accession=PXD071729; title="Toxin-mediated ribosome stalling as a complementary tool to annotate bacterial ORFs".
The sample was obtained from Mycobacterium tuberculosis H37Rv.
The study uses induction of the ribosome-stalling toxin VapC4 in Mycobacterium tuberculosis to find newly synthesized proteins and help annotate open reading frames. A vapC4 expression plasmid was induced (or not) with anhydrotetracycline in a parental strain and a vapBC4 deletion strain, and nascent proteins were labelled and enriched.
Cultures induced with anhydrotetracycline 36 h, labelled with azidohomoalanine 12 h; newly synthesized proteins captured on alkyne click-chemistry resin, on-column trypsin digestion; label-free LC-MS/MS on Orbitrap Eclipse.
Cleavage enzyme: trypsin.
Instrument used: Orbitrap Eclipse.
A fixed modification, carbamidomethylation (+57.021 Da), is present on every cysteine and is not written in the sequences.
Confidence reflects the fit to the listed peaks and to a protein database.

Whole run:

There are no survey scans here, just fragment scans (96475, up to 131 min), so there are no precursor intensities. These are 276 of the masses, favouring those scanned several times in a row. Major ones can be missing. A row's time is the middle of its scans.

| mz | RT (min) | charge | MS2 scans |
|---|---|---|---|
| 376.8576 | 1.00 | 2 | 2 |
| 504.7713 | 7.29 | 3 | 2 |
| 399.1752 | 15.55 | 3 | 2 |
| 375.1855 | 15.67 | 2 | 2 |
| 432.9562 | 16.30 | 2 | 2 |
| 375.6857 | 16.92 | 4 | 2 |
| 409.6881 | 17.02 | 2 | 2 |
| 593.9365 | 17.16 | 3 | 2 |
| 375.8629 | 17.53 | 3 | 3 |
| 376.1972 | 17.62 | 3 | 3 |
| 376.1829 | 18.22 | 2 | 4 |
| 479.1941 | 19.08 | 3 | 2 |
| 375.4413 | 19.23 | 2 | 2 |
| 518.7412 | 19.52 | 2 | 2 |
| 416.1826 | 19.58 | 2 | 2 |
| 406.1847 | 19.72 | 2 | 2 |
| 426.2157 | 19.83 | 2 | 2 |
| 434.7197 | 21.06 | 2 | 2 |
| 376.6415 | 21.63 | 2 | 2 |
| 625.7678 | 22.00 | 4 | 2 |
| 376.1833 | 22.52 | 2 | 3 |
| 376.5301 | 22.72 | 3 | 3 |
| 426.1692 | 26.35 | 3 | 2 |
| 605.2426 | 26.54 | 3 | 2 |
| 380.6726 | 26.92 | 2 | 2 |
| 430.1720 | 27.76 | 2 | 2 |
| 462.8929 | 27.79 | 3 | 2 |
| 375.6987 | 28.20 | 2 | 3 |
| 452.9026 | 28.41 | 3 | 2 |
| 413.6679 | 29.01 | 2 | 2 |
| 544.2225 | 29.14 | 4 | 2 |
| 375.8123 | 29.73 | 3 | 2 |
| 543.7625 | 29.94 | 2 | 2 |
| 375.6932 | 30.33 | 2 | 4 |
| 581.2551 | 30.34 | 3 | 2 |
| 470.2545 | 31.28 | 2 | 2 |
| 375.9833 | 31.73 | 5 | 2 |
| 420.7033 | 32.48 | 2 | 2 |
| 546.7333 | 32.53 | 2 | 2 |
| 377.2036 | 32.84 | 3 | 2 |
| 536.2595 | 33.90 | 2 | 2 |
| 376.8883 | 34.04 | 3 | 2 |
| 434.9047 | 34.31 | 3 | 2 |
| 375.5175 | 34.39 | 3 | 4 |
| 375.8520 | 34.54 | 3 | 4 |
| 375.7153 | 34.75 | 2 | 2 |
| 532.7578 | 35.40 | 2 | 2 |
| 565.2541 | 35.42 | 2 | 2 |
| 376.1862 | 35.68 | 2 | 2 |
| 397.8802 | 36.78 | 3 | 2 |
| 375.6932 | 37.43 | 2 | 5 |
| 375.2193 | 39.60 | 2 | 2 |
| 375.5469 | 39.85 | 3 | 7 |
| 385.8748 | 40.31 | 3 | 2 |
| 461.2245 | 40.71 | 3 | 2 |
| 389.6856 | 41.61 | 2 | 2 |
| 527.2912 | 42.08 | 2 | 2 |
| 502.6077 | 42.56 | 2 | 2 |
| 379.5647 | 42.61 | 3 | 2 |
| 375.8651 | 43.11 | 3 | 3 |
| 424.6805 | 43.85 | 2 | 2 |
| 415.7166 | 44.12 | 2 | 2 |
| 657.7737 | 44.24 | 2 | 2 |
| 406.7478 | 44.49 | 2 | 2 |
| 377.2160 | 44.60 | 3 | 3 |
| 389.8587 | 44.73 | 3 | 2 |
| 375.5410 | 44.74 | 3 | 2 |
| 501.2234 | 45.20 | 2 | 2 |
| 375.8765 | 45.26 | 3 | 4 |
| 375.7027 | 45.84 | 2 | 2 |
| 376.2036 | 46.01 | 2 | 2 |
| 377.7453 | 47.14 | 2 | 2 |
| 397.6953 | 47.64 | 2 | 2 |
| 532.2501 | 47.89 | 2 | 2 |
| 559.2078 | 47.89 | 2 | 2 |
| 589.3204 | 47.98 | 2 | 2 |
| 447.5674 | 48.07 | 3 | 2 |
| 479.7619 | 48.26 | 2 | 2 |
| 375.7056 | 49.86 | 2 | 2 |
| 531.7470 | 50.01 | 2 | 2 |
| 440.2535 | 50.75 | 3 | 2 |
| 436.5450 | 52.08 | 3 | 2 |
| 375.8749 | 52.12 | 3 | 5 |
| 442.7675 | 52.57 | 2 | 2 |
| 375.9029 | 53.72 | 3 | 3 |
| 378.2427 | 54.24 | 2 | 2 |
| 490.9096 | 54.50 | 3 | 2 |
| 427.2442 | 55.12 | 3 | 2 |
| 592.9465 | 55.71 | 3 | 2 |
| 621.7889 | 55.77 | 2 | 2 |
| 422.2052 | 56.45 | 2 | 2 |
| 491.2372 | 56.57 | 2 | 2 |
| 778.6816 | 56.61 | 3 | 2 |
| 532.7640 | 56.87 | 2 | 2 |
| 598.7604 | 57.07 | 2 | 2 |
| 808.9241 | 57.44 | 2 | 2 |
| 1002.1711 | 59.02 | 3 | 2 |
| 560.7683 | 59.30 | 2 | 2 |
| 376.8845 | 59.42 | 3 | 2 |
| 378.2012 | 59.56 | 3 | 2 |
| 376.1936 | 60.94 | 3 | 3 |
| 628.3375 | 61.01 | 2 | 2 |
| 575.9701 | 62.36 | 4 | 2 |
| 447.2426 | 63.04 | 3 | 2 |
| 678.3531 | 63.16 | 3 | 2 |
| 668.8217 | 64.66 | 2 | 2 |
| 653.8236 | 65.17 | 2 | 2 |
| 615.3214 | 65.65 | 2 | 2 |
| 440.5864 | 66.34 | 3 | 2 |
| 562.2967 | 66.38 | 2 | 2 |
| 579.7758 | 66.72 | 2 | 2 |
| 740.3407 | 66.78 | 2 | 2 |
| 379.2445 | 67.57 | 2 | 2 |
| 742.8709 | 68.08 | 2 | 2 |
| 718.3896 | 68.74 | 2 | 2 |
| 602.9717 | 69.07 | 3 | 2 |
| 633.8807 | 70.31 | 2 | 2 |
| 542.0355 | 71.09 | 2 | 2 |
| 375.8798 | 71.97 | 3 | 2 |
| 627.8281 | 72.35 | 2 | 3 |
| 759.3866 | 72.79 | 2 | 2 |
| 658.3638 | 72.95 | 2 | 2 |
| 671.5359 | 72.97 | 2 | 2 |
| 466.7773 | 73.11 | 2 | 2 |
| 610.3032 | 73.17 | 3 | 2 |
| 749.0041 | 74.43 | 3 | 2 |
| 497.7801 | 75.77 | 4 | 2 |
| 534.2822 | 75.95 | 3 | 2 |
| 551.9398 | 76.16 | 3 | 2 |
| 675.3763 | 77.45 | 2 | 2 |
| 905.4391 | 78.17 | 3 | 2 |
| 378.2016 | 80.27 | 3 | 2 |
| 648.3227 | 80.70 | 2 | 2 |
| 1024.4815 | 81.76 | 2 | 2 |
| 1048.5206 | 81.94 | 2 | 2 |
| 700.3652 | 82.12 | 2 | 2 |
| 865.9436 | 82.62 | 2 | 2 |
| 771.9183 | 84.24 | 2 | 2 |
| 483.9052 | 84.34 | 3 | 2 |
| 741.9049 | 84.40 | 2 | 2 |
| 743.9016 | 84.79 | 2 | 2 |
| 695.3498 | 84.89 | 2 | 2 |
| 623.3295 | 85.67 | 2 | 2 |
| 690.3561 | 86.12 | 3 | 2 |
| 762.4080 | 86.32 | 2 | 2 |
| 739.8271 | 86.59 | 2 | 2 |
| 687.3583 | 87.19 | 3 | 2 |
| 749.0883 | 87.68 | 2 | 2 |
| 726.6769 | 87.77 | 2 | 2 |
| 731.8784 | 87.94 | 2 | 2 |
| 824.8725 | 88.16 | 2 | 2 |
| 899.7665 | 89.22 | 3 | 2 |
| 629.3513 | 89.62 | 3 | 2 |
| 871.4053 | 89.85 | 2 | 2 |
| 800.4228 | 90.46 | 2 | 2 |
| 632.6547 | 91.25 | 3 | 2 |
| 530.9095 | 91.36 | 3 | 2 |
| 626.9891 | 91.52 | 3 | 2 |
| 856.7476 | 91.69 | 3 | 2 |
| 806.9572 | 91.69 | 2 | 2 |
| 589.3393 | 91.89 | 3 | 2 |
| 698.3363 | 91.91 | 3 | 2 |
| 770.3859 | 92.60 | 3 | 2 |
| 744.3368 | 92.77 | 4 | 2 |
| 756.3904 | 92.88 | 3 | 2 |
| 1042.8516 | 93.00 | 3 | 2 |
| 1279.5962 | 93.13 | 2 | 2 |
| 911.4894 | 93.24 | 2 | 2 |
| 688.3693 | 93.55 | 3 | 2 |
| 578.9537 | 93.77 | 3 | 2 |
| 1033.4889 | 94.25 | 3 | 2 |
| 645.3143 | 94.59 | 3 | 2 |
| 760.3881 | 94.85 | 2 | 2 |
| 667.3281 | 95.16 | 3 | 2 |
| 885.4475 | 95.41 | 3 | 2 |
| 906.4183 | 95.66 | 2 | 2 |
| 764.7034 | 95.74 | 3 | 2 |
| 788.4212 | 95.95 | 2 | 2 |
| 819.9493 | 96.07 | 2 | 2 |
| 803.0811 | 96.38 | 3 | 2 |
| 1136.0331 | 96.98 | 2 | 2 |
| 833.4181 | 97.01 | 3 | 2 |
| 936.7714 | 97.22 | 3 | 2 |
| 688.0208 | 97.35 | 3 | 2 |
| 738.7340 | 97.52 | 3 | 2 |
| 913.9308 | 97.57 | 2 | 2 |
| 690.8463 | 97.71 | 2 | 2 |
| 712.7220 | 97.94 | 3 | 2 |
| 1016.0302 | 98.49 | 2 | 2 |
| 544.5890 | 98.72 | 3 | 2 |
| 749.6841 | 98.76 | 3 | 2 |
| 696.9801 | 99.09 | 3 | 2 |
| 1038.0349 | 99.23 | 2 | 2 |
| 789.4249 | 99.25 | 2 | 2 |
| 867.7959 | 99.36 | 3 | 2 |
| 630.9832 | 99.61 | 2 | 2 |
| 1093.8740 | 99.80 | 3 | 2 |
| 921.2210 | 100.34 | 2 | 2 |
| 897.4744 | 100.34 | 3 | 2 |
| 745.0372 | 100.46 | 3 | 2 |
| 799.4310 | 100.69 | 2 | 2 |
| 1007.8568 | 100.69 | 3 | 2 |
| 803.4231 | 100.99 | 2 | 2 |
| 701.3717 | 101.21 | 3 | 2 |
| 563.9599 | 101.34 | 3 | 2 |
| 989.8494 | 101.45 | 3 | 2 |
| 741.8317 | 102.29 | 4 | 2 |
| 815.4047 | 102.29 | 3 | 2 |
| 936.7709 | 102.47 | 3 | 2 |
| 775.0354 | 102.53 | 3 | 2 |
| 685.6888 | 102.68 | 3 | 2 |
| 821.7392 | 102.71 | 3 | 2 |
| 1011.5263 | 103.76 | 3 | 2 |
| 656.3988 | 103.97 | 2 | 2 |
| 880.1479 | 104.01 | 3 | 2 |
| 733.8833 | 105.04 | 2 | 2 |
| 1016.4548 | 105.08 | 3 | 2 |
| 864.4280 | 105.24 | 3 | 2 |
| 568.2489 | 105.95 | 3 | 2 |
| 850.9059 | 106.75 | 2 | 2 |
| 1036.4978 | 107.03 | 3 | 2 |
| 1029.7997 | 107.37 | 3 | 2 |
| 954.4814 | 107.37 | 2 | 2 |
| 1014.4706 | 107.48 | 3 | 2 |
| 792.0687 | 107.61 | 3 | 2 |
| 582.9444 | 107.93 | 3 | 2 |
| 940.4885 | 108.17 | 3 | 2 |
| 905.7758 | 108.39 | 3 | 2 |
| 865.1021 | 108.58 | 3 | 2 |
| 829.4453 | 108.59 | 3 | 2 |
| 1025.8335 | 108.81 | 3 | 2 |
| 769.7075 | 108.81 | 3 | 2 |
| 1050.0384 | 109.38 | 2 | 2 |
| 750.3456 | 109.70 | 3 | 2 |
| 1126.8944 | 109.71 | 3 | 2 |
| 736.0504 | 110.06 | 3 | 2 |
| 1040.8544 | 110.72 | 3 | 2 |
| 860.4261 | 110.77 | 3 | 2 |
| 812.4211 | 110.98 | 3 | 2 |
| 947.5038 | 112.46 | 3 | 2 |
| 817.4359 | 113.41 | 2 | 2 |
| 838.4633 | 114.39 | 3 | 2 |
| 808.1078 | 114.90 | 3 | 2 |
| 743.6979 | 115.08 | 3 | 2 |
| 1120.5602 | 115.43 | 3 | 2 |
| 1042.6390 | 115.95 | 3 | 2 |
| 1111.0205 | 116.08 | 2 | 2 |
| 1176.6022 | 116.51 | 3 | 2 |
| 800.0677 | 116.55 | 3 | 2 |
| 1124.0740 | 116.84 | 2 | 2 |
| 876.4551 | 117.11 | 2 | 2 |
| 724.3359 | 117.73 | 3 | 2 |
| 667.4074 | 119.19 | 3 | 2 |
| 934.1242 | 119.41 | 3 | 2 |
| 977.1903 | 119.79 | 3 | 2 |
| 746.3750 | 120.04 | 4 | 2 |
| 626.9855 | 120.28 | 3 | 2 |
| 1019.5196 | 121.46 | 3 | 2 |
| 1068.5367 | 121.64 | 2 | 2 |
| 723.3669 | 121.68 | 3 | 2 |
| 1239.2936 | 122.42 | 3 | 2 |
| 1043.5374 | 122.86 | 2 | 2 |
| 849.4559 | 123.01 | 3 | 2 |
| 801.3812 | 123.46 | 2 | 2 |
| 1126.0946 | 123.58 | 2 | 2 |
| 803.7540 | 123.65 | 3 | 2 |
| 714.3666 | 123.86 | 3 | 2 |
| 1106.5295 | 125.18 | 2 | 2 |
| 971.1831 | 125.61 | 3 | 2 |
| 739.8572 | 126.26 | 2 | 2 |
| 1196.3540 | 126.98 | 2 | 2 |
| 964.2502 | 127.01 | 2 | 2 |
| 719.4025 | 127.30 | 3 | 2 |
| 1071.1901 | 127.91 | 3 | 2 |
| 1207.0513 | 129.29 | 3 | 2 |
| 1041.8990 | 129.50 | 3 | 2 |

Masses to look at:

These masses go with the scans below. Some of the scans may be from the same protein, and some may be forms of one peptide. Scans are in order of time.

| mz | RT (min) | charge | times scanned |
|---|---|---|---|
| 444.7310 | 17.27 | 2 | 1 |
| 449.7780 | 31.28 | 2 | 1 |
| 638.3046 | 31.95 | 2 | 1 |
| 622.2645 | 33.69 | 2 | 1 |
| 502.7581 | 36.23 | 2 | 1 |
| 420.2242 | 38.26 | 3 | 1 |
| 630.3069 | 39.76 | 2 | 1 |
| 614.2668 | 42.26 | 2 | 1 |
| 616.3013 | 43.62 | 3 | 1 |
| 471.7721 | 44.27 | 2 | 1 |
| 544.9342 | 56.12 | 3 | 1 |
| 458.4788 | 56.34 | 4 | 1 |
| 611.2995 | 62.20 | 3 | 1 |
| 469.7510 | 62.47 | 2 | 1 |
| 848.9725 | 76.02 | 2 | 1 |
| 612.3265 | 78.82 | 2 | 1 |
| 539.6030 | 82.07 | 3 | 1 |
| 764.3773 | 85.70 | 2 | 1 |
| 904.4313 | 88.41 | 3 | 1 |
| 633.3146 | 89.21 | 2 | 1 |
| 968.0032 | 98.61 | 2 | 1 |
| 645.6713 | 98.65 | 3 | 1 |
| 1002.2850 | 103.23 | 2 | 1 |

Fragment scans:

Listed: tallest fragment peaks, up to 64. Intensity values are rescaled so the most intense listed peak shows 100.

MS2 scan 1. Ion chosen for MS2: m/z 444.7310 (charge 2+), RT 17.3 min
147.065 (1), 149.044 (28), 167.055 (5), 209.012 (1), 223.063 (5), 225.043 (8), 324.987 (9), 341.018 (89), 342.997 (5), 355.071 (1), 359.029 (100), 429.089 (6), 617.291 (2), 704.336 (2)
Proposed peptides:
1. IANGGTAER [60%]
2. anything else [40%]
Assigned peaks:
704.34  y7

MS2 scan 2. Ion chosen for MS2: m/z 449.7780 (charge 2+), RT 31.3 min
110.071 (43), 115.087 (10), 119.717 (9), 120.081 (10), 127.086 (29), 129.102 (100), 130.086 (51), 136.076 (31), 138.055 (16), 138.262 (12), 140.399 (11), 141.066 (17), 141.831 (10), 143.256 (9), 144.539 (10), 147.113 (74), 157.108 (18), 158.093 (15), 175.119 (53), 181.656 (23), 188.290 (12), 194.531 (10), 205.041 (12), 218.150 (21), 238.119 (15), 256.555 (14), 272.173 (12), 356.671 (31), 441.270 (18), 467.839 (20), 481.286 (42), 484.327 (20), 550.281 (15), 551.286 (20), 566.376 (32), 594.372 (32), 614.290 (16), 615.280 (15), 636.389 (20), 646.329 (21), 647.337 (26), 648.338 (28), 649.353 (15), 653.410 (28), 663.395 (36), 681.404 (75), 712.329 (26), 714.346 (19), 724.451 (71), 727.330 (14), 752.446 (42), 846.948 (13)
Proposed peptides:
1. RPAVGLSAK [99%]
Assigned peaks:
129.10  y1-H2O
130.09  y1-NH3
147.11  y1
218.15  y2
481.29  b5
566.38  a6
594.37  b6
653.41  a7
663.40  b7-H2O
681.40  b7
724.45  a8
752.45  b8

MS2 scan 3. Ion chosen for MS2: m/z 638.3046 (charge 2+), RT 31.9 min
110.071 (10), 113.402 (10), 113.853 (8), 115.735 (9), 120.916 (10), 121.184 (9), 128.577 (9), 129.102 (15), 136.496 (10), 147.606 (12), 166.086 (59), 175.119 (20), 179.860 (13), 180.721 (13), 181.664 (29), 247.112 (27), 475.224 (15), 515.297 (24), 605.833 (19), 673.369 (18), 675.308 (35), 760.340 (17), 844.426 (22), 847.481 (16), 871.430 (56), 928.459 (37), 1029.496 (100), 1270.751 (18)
Proposed peptides:
1. VM(ox)TGPVAEGNER [99%]
Assigned peaks:
175.12  y1
247.11  b2
475.22  y4
675.31  y6
871.43  y8
928.46  y9
1029.50  y10

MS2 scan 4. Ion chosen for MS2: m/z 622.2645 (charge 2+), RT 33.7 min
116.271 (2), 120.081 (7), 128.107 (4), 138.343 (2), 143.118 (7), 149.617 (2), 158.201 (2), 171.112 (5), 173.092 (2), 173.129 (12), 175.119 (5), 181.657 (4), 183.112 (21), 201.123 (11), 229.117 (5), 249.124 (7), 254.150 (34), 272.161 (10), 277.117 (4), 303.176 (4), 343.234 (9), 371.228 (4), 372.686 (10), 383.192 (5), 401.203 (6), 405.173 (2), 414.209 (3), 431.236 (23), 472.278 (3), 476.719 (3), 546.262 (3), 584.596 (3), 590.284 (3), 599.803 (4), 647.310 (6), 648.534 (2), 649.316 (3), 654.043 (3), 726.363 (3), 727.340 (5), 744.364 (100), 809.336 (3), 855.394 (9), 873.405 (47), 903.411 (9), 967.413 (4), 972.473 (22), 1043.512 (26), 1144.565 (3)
Proposed peptides:
1. FESACM(ox)AANAR [90%]
Assigned peaks:
120.08  immonium F
175.12  y1
249.12  a2
277.12  b2
405.17  y7²⁺
414.21  y4-NH3
431.24  y4
649.32  y6
809.34  y7
903.41  y9-CH4SO
967.41  y9
Further peaks fit a co-eluting peptide: VTAVEPTDQGAR [z=2] - b2 201.12, b3 272.16, y3 303.18, b4 371.23, y5 546.26, y6 647.31, y7 744.36, y8 873.41, y9 972.47, y10 1043.51, y11 1144.57

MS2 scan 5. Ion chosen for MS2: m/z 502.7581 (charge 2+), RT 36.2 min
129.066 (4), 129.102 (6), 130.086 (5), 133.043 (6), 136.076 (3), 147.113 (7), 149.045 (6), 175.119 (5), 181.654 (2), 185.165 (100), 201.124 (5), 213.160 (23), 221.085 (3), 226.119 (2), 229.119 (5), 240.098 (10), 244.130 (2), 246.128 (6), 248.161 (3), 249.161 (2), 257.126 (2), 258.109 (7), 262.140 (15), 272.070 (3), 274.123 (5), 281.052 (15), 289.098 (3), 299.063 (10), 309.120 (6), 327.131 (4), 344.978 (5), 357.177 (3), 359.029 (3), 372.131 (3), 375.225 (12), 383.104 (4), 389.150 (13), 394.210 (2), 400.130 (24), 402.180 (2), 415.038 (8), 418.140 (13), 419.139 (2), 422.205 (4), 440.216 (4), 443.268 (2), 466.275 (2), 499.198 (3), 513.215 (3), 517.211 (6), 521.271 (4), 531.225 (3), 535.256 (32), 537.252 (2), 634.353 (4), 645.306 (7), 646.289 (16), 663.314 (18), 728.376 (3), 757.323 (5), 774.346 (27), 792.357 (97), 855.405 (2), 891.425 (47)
Proposed peptides:
1. IVEQCLDK [99%]
Assigned peaks:
129.10  y1-H2O
130.09  y1-NH3
133.04  immonium C(cam)
147.11  y1
185.17  a2
201.12  int(VE-CO)
213.16  b2
229.12  int(VE)
240.10  int(EQ-H2O)
244.13  y2-H2O
246.13  int(CL-CO)
258.11  int(EQ)
262.14  y2
274.12  int(CL)
289.10  int(QC)
357.18  int(VEQ)
375.23  y3
389.15  int(CLD)
400.13  int(EQC-H2O)
402.18  int(QCL)
418.14  int(EQC)
517.21  int(VEQC)
531.23  int(EQCL)
535.26  y4
645.31  y5-H2O
646.29  y5-NH3
663.31  y5
774.35  y6-H2O
792.36  y6
891.43  y7

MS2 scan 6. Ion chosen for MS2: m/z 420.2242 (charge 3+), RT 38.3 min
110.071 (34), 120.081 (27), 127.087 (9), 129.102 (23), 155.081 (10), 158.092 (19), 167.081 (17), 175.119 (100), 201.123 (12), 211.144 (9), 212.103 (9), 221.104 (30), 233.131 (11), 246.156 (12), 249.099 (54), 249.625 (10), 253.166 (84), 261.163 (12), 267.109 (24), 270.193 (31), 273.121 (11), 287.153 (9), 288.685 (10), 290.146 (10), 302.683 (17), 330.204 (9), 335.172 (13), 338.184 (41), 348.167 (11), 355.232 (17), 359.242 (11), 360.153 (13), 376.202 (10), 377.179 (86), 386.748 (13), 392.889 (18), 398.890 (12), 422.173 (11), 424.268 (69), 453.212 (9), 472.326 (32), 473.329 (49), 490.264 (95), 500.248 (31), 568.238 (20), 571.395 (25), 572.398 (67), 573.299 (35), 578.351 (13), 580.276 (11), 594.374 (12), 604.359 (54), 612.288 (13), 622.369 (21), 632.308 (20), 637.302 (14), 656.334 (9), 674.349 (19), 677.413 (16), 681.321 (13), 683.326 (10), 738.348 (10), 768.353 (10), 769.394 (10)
Proposed peptides:
1. LRPGPTM(ox)ISDR [99%]
Assigned peaks:
127.09  b2-NH3²⁺
155.08  int(PG)
158.09  y1-NH3
175.12  y1
201.12  int(IS)
253.17  b2-NH3
261.16  b5²⁺
270.19  b2
273.12  y2-NH3
290.15  y2
302.68  b6-H2O²⁺
360.15  y3-NH3
376.20  b7-H2O²⁺
377.18  y3
398.89  parent-CH4SO³⁺
424.27  b4
490.26  y4
573.30  y5-CH4SO
594.37  a6
604.36  b6-H2O
622.37  b6
637.30  y5
674.35  y6-CH4SO
738.35  y6

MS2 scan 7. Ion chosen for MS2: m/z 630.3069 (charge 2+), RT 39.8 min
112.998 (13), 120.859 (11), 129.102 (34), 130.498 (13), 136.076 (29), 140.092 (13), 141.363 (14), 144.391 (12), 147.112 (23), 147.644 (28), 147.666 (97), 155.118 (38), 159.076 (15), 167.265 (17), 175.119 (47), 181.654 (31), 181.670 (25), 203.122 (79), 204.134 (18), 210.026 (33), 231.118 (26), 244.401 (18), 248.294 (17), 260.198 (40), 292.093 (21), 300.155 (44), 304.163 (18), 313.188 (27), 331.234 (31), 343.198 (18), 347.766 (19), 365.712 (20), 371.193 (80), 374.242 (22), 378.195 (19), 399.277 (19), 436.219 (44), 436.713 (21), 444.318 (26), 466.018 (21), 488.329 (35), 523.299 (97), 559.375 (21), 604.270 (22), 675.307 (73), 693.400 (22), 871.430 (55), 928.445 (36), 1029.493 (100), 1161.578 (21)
Against scan 3, the neutral mass is about 16.00 Da lighter. The peaks in common include scan 3's y1, y6, y8, y9 and y10. Moved by the same mass: scan 3's b2 to 231.12.
Proposed peptides:
1. VMTGPVAEGNER [99%]
Assigned peaks:
175.12  y1
203.12  a2
231.12  b2
300.16  int(VAE)
304.16  y2
436.22  y8²⁺
604.27  y5
675.31  y6
871.43  y8
928.45  y9
1029.49  y10

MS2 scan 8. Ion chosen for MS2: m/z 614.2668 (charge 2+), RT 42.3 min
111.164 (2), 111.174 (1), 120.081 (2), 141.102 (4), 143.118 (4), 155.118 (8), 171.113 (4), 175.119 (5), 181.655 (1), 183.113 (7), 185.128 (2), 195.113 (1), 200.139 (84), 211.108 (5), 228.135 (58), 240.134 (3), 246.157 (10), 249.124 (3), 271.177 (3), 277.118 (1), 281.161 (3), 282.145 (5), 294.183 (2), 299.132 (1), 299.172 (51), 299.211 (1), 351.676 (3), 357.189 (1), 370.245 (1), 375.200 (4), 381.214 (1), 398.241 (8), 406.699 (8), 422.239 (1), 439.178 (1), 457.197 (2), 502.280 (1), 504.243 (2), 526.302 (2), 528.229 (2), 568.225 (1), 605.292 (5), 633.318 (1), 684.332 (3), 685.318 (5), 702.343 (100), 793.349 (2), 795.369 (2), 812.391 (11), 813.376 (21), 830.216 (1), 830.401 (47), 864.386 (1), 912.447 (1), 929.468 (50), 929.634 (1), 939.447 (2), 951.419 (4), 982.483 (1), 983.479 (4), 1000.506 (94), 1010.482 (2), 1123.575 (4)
Against scan 4, the neutral mass is about 16.00 Da lighter. Recurring here: scan 4's b2 and y1. Moved by the same mass: that scan's y6 to 633.32, y7 to 793.35, y9 to 951.42.
Proposed peptides:
1. FESACMAANAR [90%]
Assigned peaks:
120.08  immonium F
175.12  y1
246.16  y2
249.12  a2
277.12  b2
502.28  y5
633.32  y6
793.35  y7
864.39  y8
951.42  y9
Further peaks fit a co-eluting peptide: NIAVQPTEEAR [z=2] - b2 228.14, b3 299.17, y3 375.20, b4 398.24, y4 504.24, b5 526.30, y5 605.29, y6 702.34, y7 830.40, y8 929.47, b9 982.48, y9 1000.51

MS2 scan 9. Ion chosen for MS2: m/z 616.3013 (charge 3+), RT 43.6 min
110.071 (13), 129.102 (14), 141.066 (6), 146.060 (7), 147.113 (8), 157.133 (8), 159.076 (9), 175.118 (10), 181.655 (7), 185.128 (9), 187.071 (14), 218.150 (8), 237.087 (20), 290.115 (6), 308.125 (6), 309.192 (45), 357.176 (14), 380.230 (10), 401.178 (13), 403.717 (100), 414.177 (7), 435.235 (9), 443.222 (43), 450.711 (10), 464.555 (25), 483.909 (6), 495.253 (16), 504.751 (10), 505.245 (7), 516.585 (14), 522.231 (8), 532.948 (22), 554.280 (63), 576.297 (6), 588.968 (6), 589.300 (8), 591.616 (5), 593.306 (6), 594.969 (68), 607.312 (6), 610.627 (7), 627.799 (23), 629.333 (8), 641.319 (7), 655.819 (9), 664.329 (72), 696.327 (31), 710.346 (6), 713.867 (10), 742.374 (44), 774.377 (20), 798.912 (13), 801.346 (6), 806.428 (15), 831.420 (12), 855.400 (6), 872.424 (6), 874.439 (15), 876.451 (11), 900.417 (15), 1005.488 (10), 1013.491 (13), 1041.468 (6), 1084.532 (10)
Proposed peptides:
1. GELGVHM(ox)VSDGGTRPYR [99%]
Assigned peaks:
110.07  immonium H
159.08  a2
175.12  y1
187.07  b2
357.18  b4
403.72  y7²⁺
435.24  y3
504.75  y9²⁺
516.59  y14³⁺
554.28  y10²⁺
593.31  b6
594.97  parent-CH4SO³⁺
610.63  parent-NH3³⁺
627.80  y11²⁺
664.33  y12-CH4SO²⁺
696.33  y12²⁺
742.37  y14-CH4SO²⁺
774.38  y14²⁺
806.43  y7
1041.47  b10

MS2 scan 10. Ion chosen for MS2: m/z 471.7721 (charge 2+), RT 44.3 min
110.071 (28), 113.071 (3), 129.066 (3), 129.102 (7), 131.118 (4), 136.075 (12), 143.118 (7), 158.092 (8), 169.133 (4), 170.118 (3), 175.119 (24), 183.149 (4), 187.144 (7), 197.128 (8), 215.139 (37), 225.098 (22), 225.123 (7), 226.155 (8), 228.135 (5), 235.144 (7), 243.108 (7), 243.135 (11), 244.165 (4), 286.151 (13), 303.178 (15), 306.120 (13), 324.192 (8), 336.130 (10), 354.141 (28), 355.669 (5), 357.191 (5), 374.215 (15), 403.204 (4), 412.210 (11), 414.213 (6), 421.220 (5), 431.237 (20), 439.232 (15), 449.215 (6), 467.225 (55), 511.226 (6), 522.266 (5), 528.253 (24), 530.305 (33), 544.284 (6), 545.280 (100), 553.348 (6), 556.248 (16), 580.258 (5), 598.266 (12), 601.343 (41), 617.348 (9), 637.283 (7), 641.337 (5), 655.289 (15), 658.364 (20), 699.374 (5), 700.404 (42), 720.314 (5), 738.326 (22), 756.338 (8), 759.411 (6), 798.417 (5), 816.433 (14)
Proposed peptides:
1. EIVAGVAAGR [98%]
Assigned peaks:
158.09  y1-NH3
175.12  y1
215.14  a2
225.12  b2-H2O
228.14  int(VAG)
243.14  b2
286.15  y3-NH3
303.18  y3
324.19  b3-H2O
357.19  y4-NH3
374.22  y4
530.31  y6
601.34  y7
700.40  y8
Further peaks fit a co-eluting peptide: HSEIMGTINQQR [z=3] - b2 225.10, b3 354.14, y3 431.24, b4 467.23, y4 545.28, b5 598.27, b6 655.29, y5 658.36, b7 756.34, y6 759.41, y7 816.43

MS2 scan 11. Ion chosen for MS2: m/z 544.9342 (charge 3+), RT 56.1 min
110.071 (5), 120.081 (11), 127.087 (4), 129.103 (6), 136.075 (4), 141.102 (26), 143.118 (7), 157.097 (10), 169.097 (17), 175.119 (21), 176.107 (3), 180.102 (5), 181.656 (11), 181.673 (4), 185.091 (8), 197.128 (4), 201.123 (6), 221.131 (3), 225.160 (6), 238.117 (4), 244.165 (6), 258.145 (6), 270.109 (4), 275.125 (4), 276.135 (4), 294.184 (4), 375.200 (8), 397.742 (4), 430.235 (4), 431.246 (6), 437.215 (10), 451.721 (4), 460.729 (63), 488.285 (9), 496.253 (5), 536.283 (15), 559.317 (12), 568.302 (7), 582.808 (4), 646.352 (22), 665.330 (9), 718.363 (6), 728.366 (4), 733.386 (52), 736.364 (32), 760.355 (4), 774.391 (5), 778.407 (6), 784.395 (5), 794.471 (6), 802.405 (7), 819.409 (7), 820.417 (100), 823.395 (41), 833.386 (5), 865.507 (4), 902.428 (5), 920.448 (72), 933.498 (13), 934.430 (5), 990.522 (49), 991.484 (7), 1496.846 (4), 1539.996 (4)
Proposed peptides:
1. IM(ox)GSSM(ox)EALIHHFK [90%]
Assigned peaks:
110.07  immonium H
120.08  immonium F
129.10  y1-H2O
197.13  b2-CH4SO
294.18  y2
397.74  y6²⁺
431.25  y3
568.30  y4
760.36  y13²⁺
794.47  y6
865.51  y7
Further peaks fit a co-eluting peptide: PAPSAEVFDR [z=2] - b2 169.10, y1 175.12, y3 437.22, y4 536.28, y5 665.33, y6 736.36, y7 823.40, y8 920.45, y9 991.48

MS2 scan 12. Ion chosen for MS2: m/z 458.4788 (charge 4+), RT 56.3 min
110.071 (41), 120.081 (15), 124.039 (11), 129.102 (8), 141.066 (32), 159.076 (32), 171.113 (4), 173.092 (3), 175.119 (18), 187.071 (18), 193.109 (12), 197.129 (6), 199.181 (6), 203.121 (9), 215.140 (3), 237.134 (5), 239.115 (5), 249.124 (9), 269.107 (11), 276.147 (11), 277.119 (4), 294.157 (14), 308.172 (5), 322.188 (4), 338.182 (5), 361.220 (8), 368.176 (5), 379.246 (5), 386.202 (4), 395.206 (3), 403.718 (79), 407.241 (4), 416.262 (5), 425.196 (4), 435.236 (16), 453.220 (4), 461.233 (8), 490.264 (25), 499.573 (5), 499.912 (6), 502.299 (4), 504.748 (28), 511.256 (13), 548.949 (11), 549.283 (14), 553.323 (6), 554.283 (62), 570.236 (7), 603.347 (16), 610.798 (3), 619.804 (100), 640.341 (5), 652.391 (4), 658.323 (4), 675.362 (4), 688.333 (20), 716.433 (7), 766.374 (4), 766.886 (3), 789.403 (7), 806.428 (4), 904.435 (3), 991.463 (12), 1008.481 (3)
Against scan 9, the neutral mass is about 16.00 Da lighter. The peaks in common include that scan's b2, y1, y3, y7, y7²⁺, y9²⁺ and y10²⁺. Moved by the same mass, divided by the ion's charge: that scan's y11²⁺ to 619.80, y12²⁺ to 688.33, y14²⁺ to 766.37, y14³⁺ to 511.26.
Proposed peptides:
1. GELGVHMVSDGGTRPYR [99%]
Assigned peaks:
110.07  immonium H
159.08  a2
171.11  int(LG)
175.12  y1
187.07  b2
237.13  int(VH)
269.11  int(HM)
294.16  int(GVH)
338.18  y2
368.18  int(VHM)
395.21  y7-NH3²⁺
403.72  y7²⁺
407.24  int(LGVH)
425.20  int(GVHM)
435.24  y3
461.23  y8²⁺
504.75  y9²⁺
511.26  y14³⁺
548.95  y15³⁺
549.28  y15³⁺ M+1
554.28  y10²⁺
610.80  y11-H2O²⁺
619.80  y11²⁺
675.36  y5-NH3
688.33  y12²⁺
766.37  y14²⁺
789.40  y7-NH3
806.43  y7
904.44  y8-NH3
991.46  y9-NH3
1008.48  y9
Further peaks fit a co-eluting peptide: EALIESVR [z=2] - y3 361.22, y4 490.26, y5 603.35, y6 716.43

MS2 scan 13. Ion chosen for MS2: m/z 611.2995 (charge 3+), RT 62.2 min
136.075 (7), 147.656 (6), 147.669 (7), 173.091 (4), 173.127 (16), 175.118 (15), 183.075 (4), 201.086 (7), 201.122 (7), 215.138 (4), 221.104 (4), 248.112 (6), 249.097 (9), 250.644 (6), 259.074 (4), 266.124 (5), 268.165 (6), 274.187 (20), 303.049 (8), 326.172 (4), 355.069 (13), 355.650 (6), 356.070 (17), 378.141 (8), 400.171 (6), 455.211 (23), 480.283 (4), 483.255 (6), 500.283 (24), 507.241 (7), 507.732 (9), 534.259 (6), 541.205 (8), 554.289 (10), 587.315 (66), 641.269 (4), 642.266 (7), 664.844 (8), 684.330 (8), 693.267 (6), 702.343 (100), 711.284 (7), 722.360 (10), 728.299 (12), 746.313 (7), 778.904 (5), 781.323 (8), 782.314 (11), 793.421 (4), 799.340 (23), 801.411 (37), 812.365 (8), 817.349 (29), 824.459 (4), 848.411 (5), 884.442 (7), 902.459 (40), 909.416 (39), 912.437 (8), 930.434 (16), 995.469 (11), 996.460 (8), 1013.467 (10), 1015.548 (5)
Proposed peptides:
1. QHEYTSALTVDSPEVR [99%]
Assigned peaks:
136.08  immonium Y
173.13  int(TV-CO)
175.12  y1
201.12  int(TV)
215.14  int(LT)
248.11  b2-H2O
249.10  b2-NH3
250.64  y4²⁺
266.12  b2
274.19  y2
326.17  int(PEV)
378.14  b3-NH3
400.17  b7-H2O²⁺
483.26  y4-NH3
500.28  y4
507.24  b9-H2O²⁺
507.73  b9-NH3²⁺
541.21  b4-NH3
587.32  y5
641.27  b5-H2O
684.33  y6-H2O
702.34  y6
728.30  b6-H2O
746.31  b6
799.34  b7-H2O
801.41  y7
817.35  b7
884.44  y8-H2O
902.46  y8
930.43  b8
1013.47  b9-H2O
1015.55  y9

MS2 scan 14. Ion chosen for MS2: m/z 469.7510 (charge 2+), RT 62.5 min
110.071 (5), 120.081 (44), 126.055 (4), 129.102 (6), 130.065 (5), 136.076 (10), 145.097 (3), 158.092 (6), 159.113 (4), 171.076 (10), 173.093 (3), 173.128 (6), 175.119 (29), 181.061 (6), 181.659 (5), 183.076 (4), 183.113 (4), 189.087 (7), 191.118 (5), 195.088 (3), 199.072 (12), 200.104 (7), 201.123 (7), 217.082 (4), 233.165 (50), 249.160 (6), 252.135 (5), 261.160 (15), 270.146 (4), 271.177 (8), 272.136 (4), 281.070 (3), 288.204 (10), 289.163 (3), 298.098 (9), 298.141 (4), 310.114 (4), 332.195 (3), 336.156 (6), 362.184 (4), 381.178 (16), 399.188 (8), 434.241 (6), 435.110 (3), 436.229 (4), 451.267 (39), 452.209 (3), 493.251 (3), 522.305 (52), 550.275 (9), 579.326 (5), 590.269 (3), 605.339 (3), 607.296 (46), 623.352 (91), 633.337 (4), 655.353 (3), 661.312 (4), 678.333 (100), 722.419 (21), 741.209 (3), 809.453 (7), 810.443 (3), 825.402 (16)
Proposed peptides:
1. ESVTAYLR [99%]
Assigned peaks:
136.08  immonium Y
145.10  int(TA-CO)
158.09  y1-NH3
173.09  int(TA)
173.13  int(VT-CO)
175.12  y1
183.11  int(VT-H2O)
189.09  a2
199.07  b2-H2O
201.12  int(VT)
217.08  b2
271.18  y2-NH3
288.20  y2
298.14  b3-H2O
336.16  int(TAY)
399.19  b4-H2O
434.24  y3-NH3
451.27  y3
522.31  y4
605.34  y5-H2O
623.35  y5
722.42  y6
809.45  y7
Further peaks fit a co-eluting peptide: LFAGGGFGGR [z=2] - b2 261.16, y3 289.16, b3 332.20, y4 436.23, y5 493.25, y6 550.28, y7 607.30, y8 678.33, y9 825.40

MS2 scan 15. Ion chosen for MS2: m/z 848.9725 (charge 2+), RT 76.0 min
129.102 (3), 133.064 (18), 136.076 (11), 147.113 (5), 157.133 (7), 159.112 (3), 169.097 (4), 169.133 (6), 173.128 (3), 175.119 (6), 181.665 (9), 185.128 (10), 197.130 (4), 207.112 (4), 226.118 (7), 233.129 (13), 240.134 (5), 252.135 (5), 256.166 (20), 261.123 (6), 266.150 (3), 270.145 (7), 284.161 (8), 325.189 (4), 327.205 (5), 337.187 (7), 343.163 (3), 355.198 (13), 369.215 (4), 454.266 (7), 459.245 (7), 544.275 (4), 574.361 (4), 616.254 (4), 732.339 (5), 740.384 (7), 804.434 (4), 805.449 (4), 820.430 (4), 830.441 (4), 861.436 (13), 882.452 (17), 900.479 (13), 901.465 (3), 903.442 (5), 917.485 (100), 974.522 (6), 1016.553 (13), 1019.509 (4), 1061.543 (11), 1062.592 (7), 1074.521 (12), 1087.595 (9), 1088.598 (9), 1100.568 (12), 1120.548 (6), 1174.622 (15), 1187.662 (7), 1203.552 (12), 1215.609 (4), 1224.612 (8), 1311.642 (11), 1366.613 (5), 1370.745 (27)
Proposed peptides:
1. ALAAPVSAVPPSYVQAR [99%]
Assigned peaks:
136.08  immonium Y
157.13  a2
169.10  int(AP)
169.13  int(PV-CO)
175.12  y1
185.13  b2
197.13  int(PV)
240.13  int(AAP)
256.17  b3
266.15  int(PVS-H2O)
284.16  int(PVS)
327.21  b4
355.20  int(APVS)
454.27  int(PVSAV)
459.25  y8²⁺
544.28  int(PPSYV)
820.43  y7
917.49  y8
1016.55  y9
1087.60  y10
1088.60  y10 M+1
1174.62  y11
1370.75  y13
Further peaks fit a co-eluting peptide: ISSVSYSIGDDSQLVK [z=2] - y1 147.11, y8 861.44, y9 974.52, y10 1061.54, y11 1224.61, y12 1311.64

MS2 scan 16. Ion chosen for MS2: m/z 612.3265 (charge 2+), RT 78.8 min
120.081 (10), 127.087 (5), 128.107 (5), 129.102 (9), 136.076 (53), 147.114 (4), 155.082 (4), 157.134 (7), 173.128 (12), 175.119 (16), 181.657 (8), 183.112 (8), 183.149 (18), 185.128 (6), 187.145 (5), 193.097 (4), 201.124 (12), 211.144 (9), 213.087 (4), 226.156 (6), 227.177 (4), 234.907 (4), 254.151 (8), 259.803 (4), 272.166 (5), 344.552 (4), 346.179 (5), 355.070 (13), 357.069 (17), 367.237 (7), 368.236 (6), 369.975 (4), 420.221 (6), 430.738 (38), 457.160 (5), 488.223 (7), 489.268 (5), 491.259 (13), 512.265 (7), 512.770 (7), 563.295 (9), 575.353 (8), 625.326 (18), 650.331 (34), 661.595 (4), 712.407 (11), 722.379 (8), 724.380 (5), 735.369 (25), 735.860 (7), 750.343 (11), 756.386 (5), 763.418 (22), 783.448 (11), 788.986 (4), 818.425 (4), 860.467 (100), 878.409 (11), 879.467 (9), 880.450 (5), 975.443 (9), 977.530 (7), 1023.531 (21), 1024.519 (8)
Proposed peptides:
1. VTYPLSTMVGR [99%]
Assigned peaks:
136.08  immonium Y
173.13  a2
175.12  y1
183.11  b2-H2O
183.15  int(PL-CO)
201.12  b2
211.14  int(PL)
346.18  b3-H2O
430.74  y8²⁺
512.27  y9²⁺
512.77  y9²⁺ M+1
563.30  y5
650.33  y6
763.42  y7
860.47  y8
1023.53  y9

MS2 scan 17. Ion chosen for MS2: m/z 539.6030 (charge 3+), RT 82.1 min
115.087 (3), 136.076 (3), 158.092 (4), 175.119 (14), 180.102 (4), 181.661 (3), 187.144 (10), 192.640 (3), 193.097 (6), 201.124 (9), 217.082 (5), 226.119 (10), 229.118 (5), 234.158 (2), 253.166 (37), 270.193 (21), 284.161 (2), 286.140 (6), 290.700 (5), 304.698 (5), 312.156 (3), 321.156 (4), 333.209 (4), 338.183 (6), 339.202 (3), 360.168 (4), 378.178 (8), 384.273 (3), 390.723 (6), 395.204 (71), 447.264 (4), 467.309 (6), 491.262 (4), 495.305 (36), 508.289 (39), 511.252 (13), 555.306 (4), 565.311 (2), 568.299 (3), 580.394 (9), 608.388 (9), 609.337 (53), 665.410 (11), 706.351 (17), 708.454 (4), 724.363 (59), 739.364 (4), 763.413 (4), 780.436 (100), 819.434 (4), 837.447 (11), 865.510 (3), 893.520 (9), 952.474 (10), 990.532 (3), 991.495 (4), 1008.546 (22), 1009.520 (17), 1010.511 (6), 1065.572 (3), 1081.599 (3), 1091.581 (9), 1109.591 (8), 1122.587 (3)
Proposed peptides:
1. IMGSSM(ox)EALIHHFK [55%]
2. MPHRCAAQVVAGYR as its M+1 isotope [5%]
3. IM(ox)GSSMEALIHHFK [5%]
4. anything else [35%]
Assigned peaks, assuming the first:
568.30  y4
865.51  y7
Further peaks fit a co-eluting peptide: LRPQLGDLDTIGYR [z=3] - y1 175.12, b2 270.19, y2 338.18, y3 395.20, b4 495.31, y4 508.29, b5 608.39, y5 609.34, b6 665.41, y6 724.36, b7 780.44, y7 837.45, b8 893.52, y8 952.47, b9 1008.55, b10 1109.59

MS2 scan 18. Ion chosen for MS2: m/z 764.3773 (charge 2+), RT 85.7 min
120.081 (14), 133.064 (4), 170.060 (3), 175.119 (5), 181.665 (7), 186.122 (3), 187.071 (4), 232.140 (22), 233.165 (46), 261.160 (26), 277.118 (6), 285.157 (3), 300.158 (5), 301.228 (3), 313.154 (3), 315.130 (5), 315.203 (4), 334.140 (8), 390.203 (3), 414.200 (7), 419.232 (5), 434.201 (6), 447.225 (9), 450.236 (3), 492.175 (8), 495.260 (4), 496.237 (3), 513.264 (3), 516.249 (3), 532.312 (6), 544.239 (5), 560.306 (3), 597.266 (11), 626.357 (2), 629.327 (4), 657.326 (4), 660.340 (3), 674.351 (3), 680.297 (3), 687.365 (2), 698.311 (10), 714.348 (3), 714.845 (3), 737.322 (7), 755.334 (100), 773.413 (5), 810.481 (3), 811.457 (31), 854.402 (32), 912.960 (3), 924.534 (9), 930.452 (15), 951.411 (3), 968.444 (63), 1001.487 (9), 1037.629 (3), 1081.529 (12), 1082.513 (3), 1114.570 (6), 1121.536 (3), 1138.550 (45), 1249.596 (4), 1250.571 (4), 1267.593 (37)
Proposed peptides:
1. LFEGLNVGTYSDGR [99%]
Assigned peaks:
120.08  immonium F
175.12  y1
187.07  int(EG)
232.14  y2
233.17  a2
261.16  b2
277.12  int(FE)
285.16  int(GLN)
300.16  int(EGL)
334.14  int(FEG)
390.20  b3
414.20  int(EGLN)
419.23  a4
434.20  y4
447.23  b4
532.31  a5
560.31  b5
597.27  y5
657.33  b6-NH3
674.35  b6
680.30  y6-H2O
698.31  y6
737.32  y7-H2O
755.33  y7
773.41  b7
854.40  y8
951.41  y9-NH3
968.44  y9
1081.53  y10
1138.55  y11
1250.57  y12-NH3
1267.59  y12

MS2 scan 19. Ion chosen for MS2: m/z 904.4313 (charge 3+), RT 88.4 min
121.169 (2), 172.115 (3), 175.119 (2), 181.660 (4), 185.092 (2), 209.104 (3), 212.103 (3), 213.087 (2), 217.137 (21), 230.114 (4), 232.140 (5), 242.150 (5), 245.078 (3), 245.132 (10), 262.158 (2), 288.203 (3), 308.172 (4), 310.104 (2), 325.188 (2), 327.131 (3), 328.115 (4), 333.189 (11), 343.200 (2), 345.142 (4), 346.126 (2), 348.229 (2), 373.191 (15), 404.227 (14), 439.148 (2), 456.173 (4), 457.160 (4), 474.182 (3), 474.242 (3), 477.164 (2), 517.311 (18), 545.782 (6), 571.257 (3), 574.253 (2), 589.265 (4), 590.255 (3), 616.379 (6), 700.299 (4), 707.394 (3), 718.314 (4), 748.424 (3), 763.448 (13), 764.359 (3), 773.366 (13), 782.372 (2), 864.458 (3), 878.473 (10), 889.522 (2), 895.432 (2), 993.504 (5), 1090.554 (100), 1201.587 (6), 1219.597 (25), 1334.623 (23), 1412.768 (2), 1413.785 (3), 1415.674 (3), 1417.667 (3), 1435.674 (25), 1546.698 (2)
Proposed peptides:
1. HSIADPADIEFVPTTHGEMTSADLR as its M+1 isotope [35%]
2. anything else [65%]
Assigned peaks:
175.12  y1
288.20  y2
1415.67  y13

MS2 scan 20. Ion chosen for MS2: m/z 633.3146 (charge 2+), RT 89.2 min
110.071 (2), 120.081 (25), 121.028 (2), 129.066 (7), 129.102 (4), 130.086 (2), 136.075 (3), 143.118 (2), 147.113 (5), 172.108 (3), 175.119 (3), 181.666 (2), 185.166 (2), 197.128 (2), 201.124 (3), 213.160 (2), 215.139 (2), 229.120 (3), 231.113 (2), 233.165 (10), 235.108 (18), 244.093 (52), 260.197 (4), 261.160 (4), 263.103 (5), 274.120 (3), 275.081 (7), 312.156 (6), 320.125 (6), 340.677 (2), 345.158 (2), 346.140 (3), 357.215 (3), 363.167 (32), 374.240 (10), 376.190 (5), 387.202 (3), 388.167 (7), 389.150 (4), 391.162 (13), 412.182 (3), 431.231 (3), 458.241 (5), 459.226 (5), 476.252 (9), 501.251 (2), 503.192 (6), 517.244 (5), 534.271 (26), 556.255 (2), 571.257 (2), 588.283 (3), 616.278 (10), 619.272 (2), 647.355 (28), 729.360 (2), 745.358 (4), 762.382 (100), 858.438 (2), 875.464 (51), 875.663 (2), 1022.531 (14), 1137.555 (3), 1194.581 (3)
Proposed peptides:
1. AGDFIDICNLK [99%]
Assigned peaks:
120.08  immonium F
129.07  b2
129.10  y1-H2O
130.09  y1-NH3
147.11  y1
201.12  int(ID-CO)
229.12  int(ID)
233.17  int(FI-CO)
235.11  int(DF-CO)
244.09  b3
260.20  y2
261.16  int(FI)
263.10  int(DF)
274.12  int(IC)
275.08  int(CN)
320.13  int(GDF)
357.22  y3-NH3
363.17  a4
374.24  y3
388.17  int(ICN)
389.15  int(DIC)
391.16  b4
501.25  int(ICNL)
503.19  int(DICN)
517.24  y4-NH3
534.27  y4
619.27  b6
647.36  y5
745.36  y6-NH3
762.38  y6
858.44  y7-NH3
875.46  y7
1022.53  y8
1137.56  y9
1194.58  y10

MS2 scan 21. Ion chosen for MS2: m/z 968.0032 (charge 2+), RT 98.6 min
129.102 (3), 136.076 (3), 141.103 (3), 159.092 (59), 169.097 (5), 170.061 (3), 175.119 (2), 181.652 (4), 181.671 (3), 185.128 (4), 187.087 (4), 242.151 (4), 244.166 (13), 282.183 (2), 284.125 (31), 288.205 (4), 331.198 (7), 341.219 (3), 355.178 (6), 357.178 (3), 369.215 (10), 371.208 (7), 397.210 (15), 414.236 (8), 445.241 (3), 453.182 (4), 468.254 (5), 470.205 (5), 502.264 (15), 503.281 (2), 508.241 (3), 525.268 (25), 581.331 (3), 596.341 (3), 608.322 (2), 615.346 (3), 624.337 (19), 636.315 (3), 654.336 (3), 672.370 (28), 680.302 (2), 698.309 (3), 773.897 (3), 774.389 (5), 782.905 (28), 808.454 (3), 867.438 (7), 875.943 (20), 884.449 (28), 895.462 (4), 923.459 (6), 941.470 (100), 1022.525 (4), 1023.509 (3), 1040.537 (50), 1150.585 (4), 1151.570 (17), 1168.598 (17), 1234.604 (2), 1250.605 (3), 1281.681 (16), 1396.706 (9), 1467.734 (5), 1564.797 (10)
Proposed peptides:
1. LAWPADLQVGPDGLGNSPK [99%]
Assigned peaks:
129.10  y1-H2O
141.10  int(PA-CO)
159.09  immonium W
169.10  int(PA)
185.13  b2
242.15  int(LQ)
244.17  y2
284.13  int(PAD)
331.20  y3
341.22  int(LQV)
355.18  int(AWP)
357.18  int(DLQ)
371.21  b3
397.21  int(PADL)
445.24  y4
470.21  int(WPAD)
502.26  y5
525.27  int(PADLQ)
615.35  y6
624.34  int(PADLQV)
636.32  b6-H2O
672.37  y7
773.90  y16-H2O²⁺
774.39  y16-NH3²⁺
782.91  y16²⁺
875.94  y17²⁺
884.45  y9
895.46  b8
923.46  y10-H2O
941.47  y10
1022.53  y11-H2O
1023.51  y11-NH3
1040.54  y11
1150.59  y12-H2O
1151.57  y12-NH3
1168.60  y12
1281.68  y13
1396.71  y14
1467.73  y15
1564.80  y16

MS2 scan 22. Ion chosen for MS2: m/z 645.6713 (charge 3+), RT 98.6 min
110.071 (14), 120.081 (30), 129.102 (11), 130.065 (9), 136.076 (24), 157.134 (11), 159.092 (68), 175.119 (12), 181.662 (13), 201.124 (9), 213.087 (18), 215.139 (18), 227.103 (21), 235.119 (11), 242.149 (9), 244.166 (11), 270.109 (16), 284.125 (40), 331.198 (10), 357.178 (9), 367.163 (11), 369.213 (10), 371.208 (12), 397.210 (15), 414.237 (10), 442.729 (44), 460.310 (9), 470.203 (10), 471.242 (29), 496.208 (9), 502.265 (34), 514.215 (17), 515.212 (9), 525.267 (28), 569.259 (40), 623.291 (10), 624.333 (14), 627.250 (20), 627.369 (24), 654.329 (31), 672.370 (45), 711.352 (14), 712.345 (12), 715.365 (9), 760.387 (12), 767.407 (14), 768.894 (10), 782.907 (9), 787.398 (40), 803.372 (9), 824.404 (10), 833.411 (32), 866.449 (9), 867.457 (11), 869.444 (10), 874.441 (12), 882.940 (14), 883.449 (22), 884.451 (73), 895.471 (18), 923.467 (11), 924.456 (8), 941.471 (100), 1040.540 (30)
Same neutral mass as scan 21, at another charge and at about the same time. The peaks in common include scan 21's y2, y3, y5, y7, y9, y10, y11 and y16²⁺.
Proposed peptides:
1. LAWPADLQVGPDGLGNSPK [99%]
Assigned peaks:
129.10  y1-H2O
157.13  a2
159.09  immonium W
213.09  int(PD)
242.15  int(LQ)
244.17  y2
270.11  int(GPD)
284.13  int(PAD)
331.20  y3
357.18  int(DLQ)
371.21  b3
397.21  int(PADL)
442.73  y9²⁺
470.20  int(WPAD)
471.24  y10²⁺
502.27  y5
525.27  int(PADLQ)
654.33  b6
672.37  y7
767.41  b7
782.91  y16²⁺
787.40  y8
884.45  y9
895.47  b8
923.47  y10-H2O
941.47  y10
1040.54  y11

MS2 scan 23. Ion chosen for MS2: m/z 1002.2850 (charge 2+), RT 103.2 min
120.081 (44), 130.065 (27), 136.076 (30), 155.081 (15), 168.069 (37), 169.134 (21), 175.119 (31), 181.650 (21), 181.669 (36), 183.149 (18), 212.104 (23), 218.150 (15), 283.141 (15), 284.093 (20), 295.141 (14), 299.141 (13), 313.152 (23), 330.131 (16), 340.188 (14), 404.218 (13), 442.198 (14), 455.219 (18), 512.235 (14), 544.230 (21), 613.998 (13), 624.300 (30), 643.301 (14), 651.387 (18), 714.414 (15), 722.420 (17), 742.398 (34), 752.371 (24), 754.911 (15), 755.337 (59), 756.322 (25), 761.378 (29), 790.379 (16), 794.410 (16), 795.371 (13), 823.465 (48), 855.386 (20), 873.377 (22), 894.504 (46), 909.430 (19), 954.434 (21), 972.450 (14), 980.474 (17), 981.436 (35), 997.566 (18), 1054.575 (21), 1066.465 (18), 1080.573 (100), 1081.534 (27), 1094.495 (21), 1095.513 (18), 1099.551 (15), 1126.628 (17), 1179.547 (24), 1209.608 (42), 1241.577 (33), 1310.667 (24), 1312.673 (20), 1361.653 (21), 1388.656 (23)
Proposed peptides: no peptide assigned
Part of the spectrum fits: VDDVDVTEVIIATDPNTEGEATATYLVR [z=3] - y1 175.12, b3 330.13, y6 722.42, y7 823.47, y8 894.50, b9 972.45, y10 1080.57, y11 1209.61, y12 1310.67

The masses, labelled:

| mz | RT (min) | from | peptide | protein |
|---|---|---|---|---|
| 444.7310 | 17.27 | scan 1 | IANGGTAER (uncertain) | papA1, if the peptide is right |
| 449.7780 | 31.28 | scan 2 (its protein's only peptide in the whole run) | RPAVGLSAK | aceAa (rests on one peptide) |
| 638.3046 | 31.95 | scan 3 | VM(ox)TGPVAEGNER | nuoM |
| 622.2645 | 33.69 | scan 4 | FESACM(ox)AANAR | papA1 |
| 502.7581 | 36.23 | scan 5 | IVEQCLDK | nuoD |
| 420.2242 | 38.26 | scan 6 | LRPGPTM(ox)ISDR | nuoD |
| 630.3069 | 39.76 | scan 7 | VMTGPVAEGNER | nuoM |
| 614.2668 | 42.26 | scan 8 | FESACMAANAR | papA1 |
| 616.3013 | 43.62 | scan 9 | GELGVHM(ox)VSDGGTRPYR | nuoD |
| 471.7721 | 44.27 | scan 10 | EIVAGVAAGR | nuoM |
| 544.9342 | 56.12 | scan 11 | IM(ox)GSSM(ox)EALIHHFK | nuoD |
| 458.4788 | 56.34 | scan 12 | GELGVHMVSDGGTRPYR | nuoD |
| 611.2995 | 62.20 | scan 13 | QHEYTSALTVDSPEVR | papA1 |
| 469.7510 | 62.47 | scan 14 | ESVTAYLR | papA1 |
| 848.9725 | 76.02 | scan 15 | ALAAPVSAVPPSYVQAR | papA1 |
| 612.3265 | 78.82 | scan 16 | VTYPLSTMVGR | papA1 |
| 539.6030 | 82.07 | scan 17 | IMGSSM(ox)EALIHHFK (uncertain) | nuoD, if the peptide is right |
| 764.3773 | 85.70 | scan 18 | LFEGLNVGTYSDGR | papA1 |
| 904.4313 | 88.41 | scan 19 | HSIADPADIEFVPTTHGEMTSADLR as its M+1 isotope (only a guess) | papA1, if the peptide is right |
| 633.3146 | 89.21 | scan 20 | AGDFIDICNLK | papA1 |
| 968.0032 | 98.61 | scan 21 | LAWPADLQVGPDGLGNSPK | nuoD |
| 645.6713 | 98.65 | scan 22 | LAWPADLQVGPDGLGNSPK | nuoD |
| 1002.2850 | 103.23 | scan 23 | unknown | - |

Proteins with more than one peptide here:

- Scans 3, 7 and 10: 2 peptides of NADH-quinone oxidoreductase subunit M (nuoM, P9WIW5). These scans cover residues 231-240 and 471-482 of its 553 residues.
- Scans 4, 8, 13, 14, 15, 16, 18 and 20: 7 peptides of 2'-acyl-2-O-sulfo-trehalose (hydroxy)phthioceranyltransferase PapA1 (papA1, P9WIK9). These scans cover residues 34-50, 215-230, 275-285, 400-424, 442-449 and 491-501 of its 511 residues. Scans 1 and 19 may belong here too.
- Scans 5, 6, 9, 11, 12, 21 and 22: 5 peptides of NADH-quinone oxidoreductase subunit D (nuoD, P9WJH5). These scans cover residues 304-322, 324-342, 347-360 and 382-398 of its 440 residues. Scan 17 may belong here too.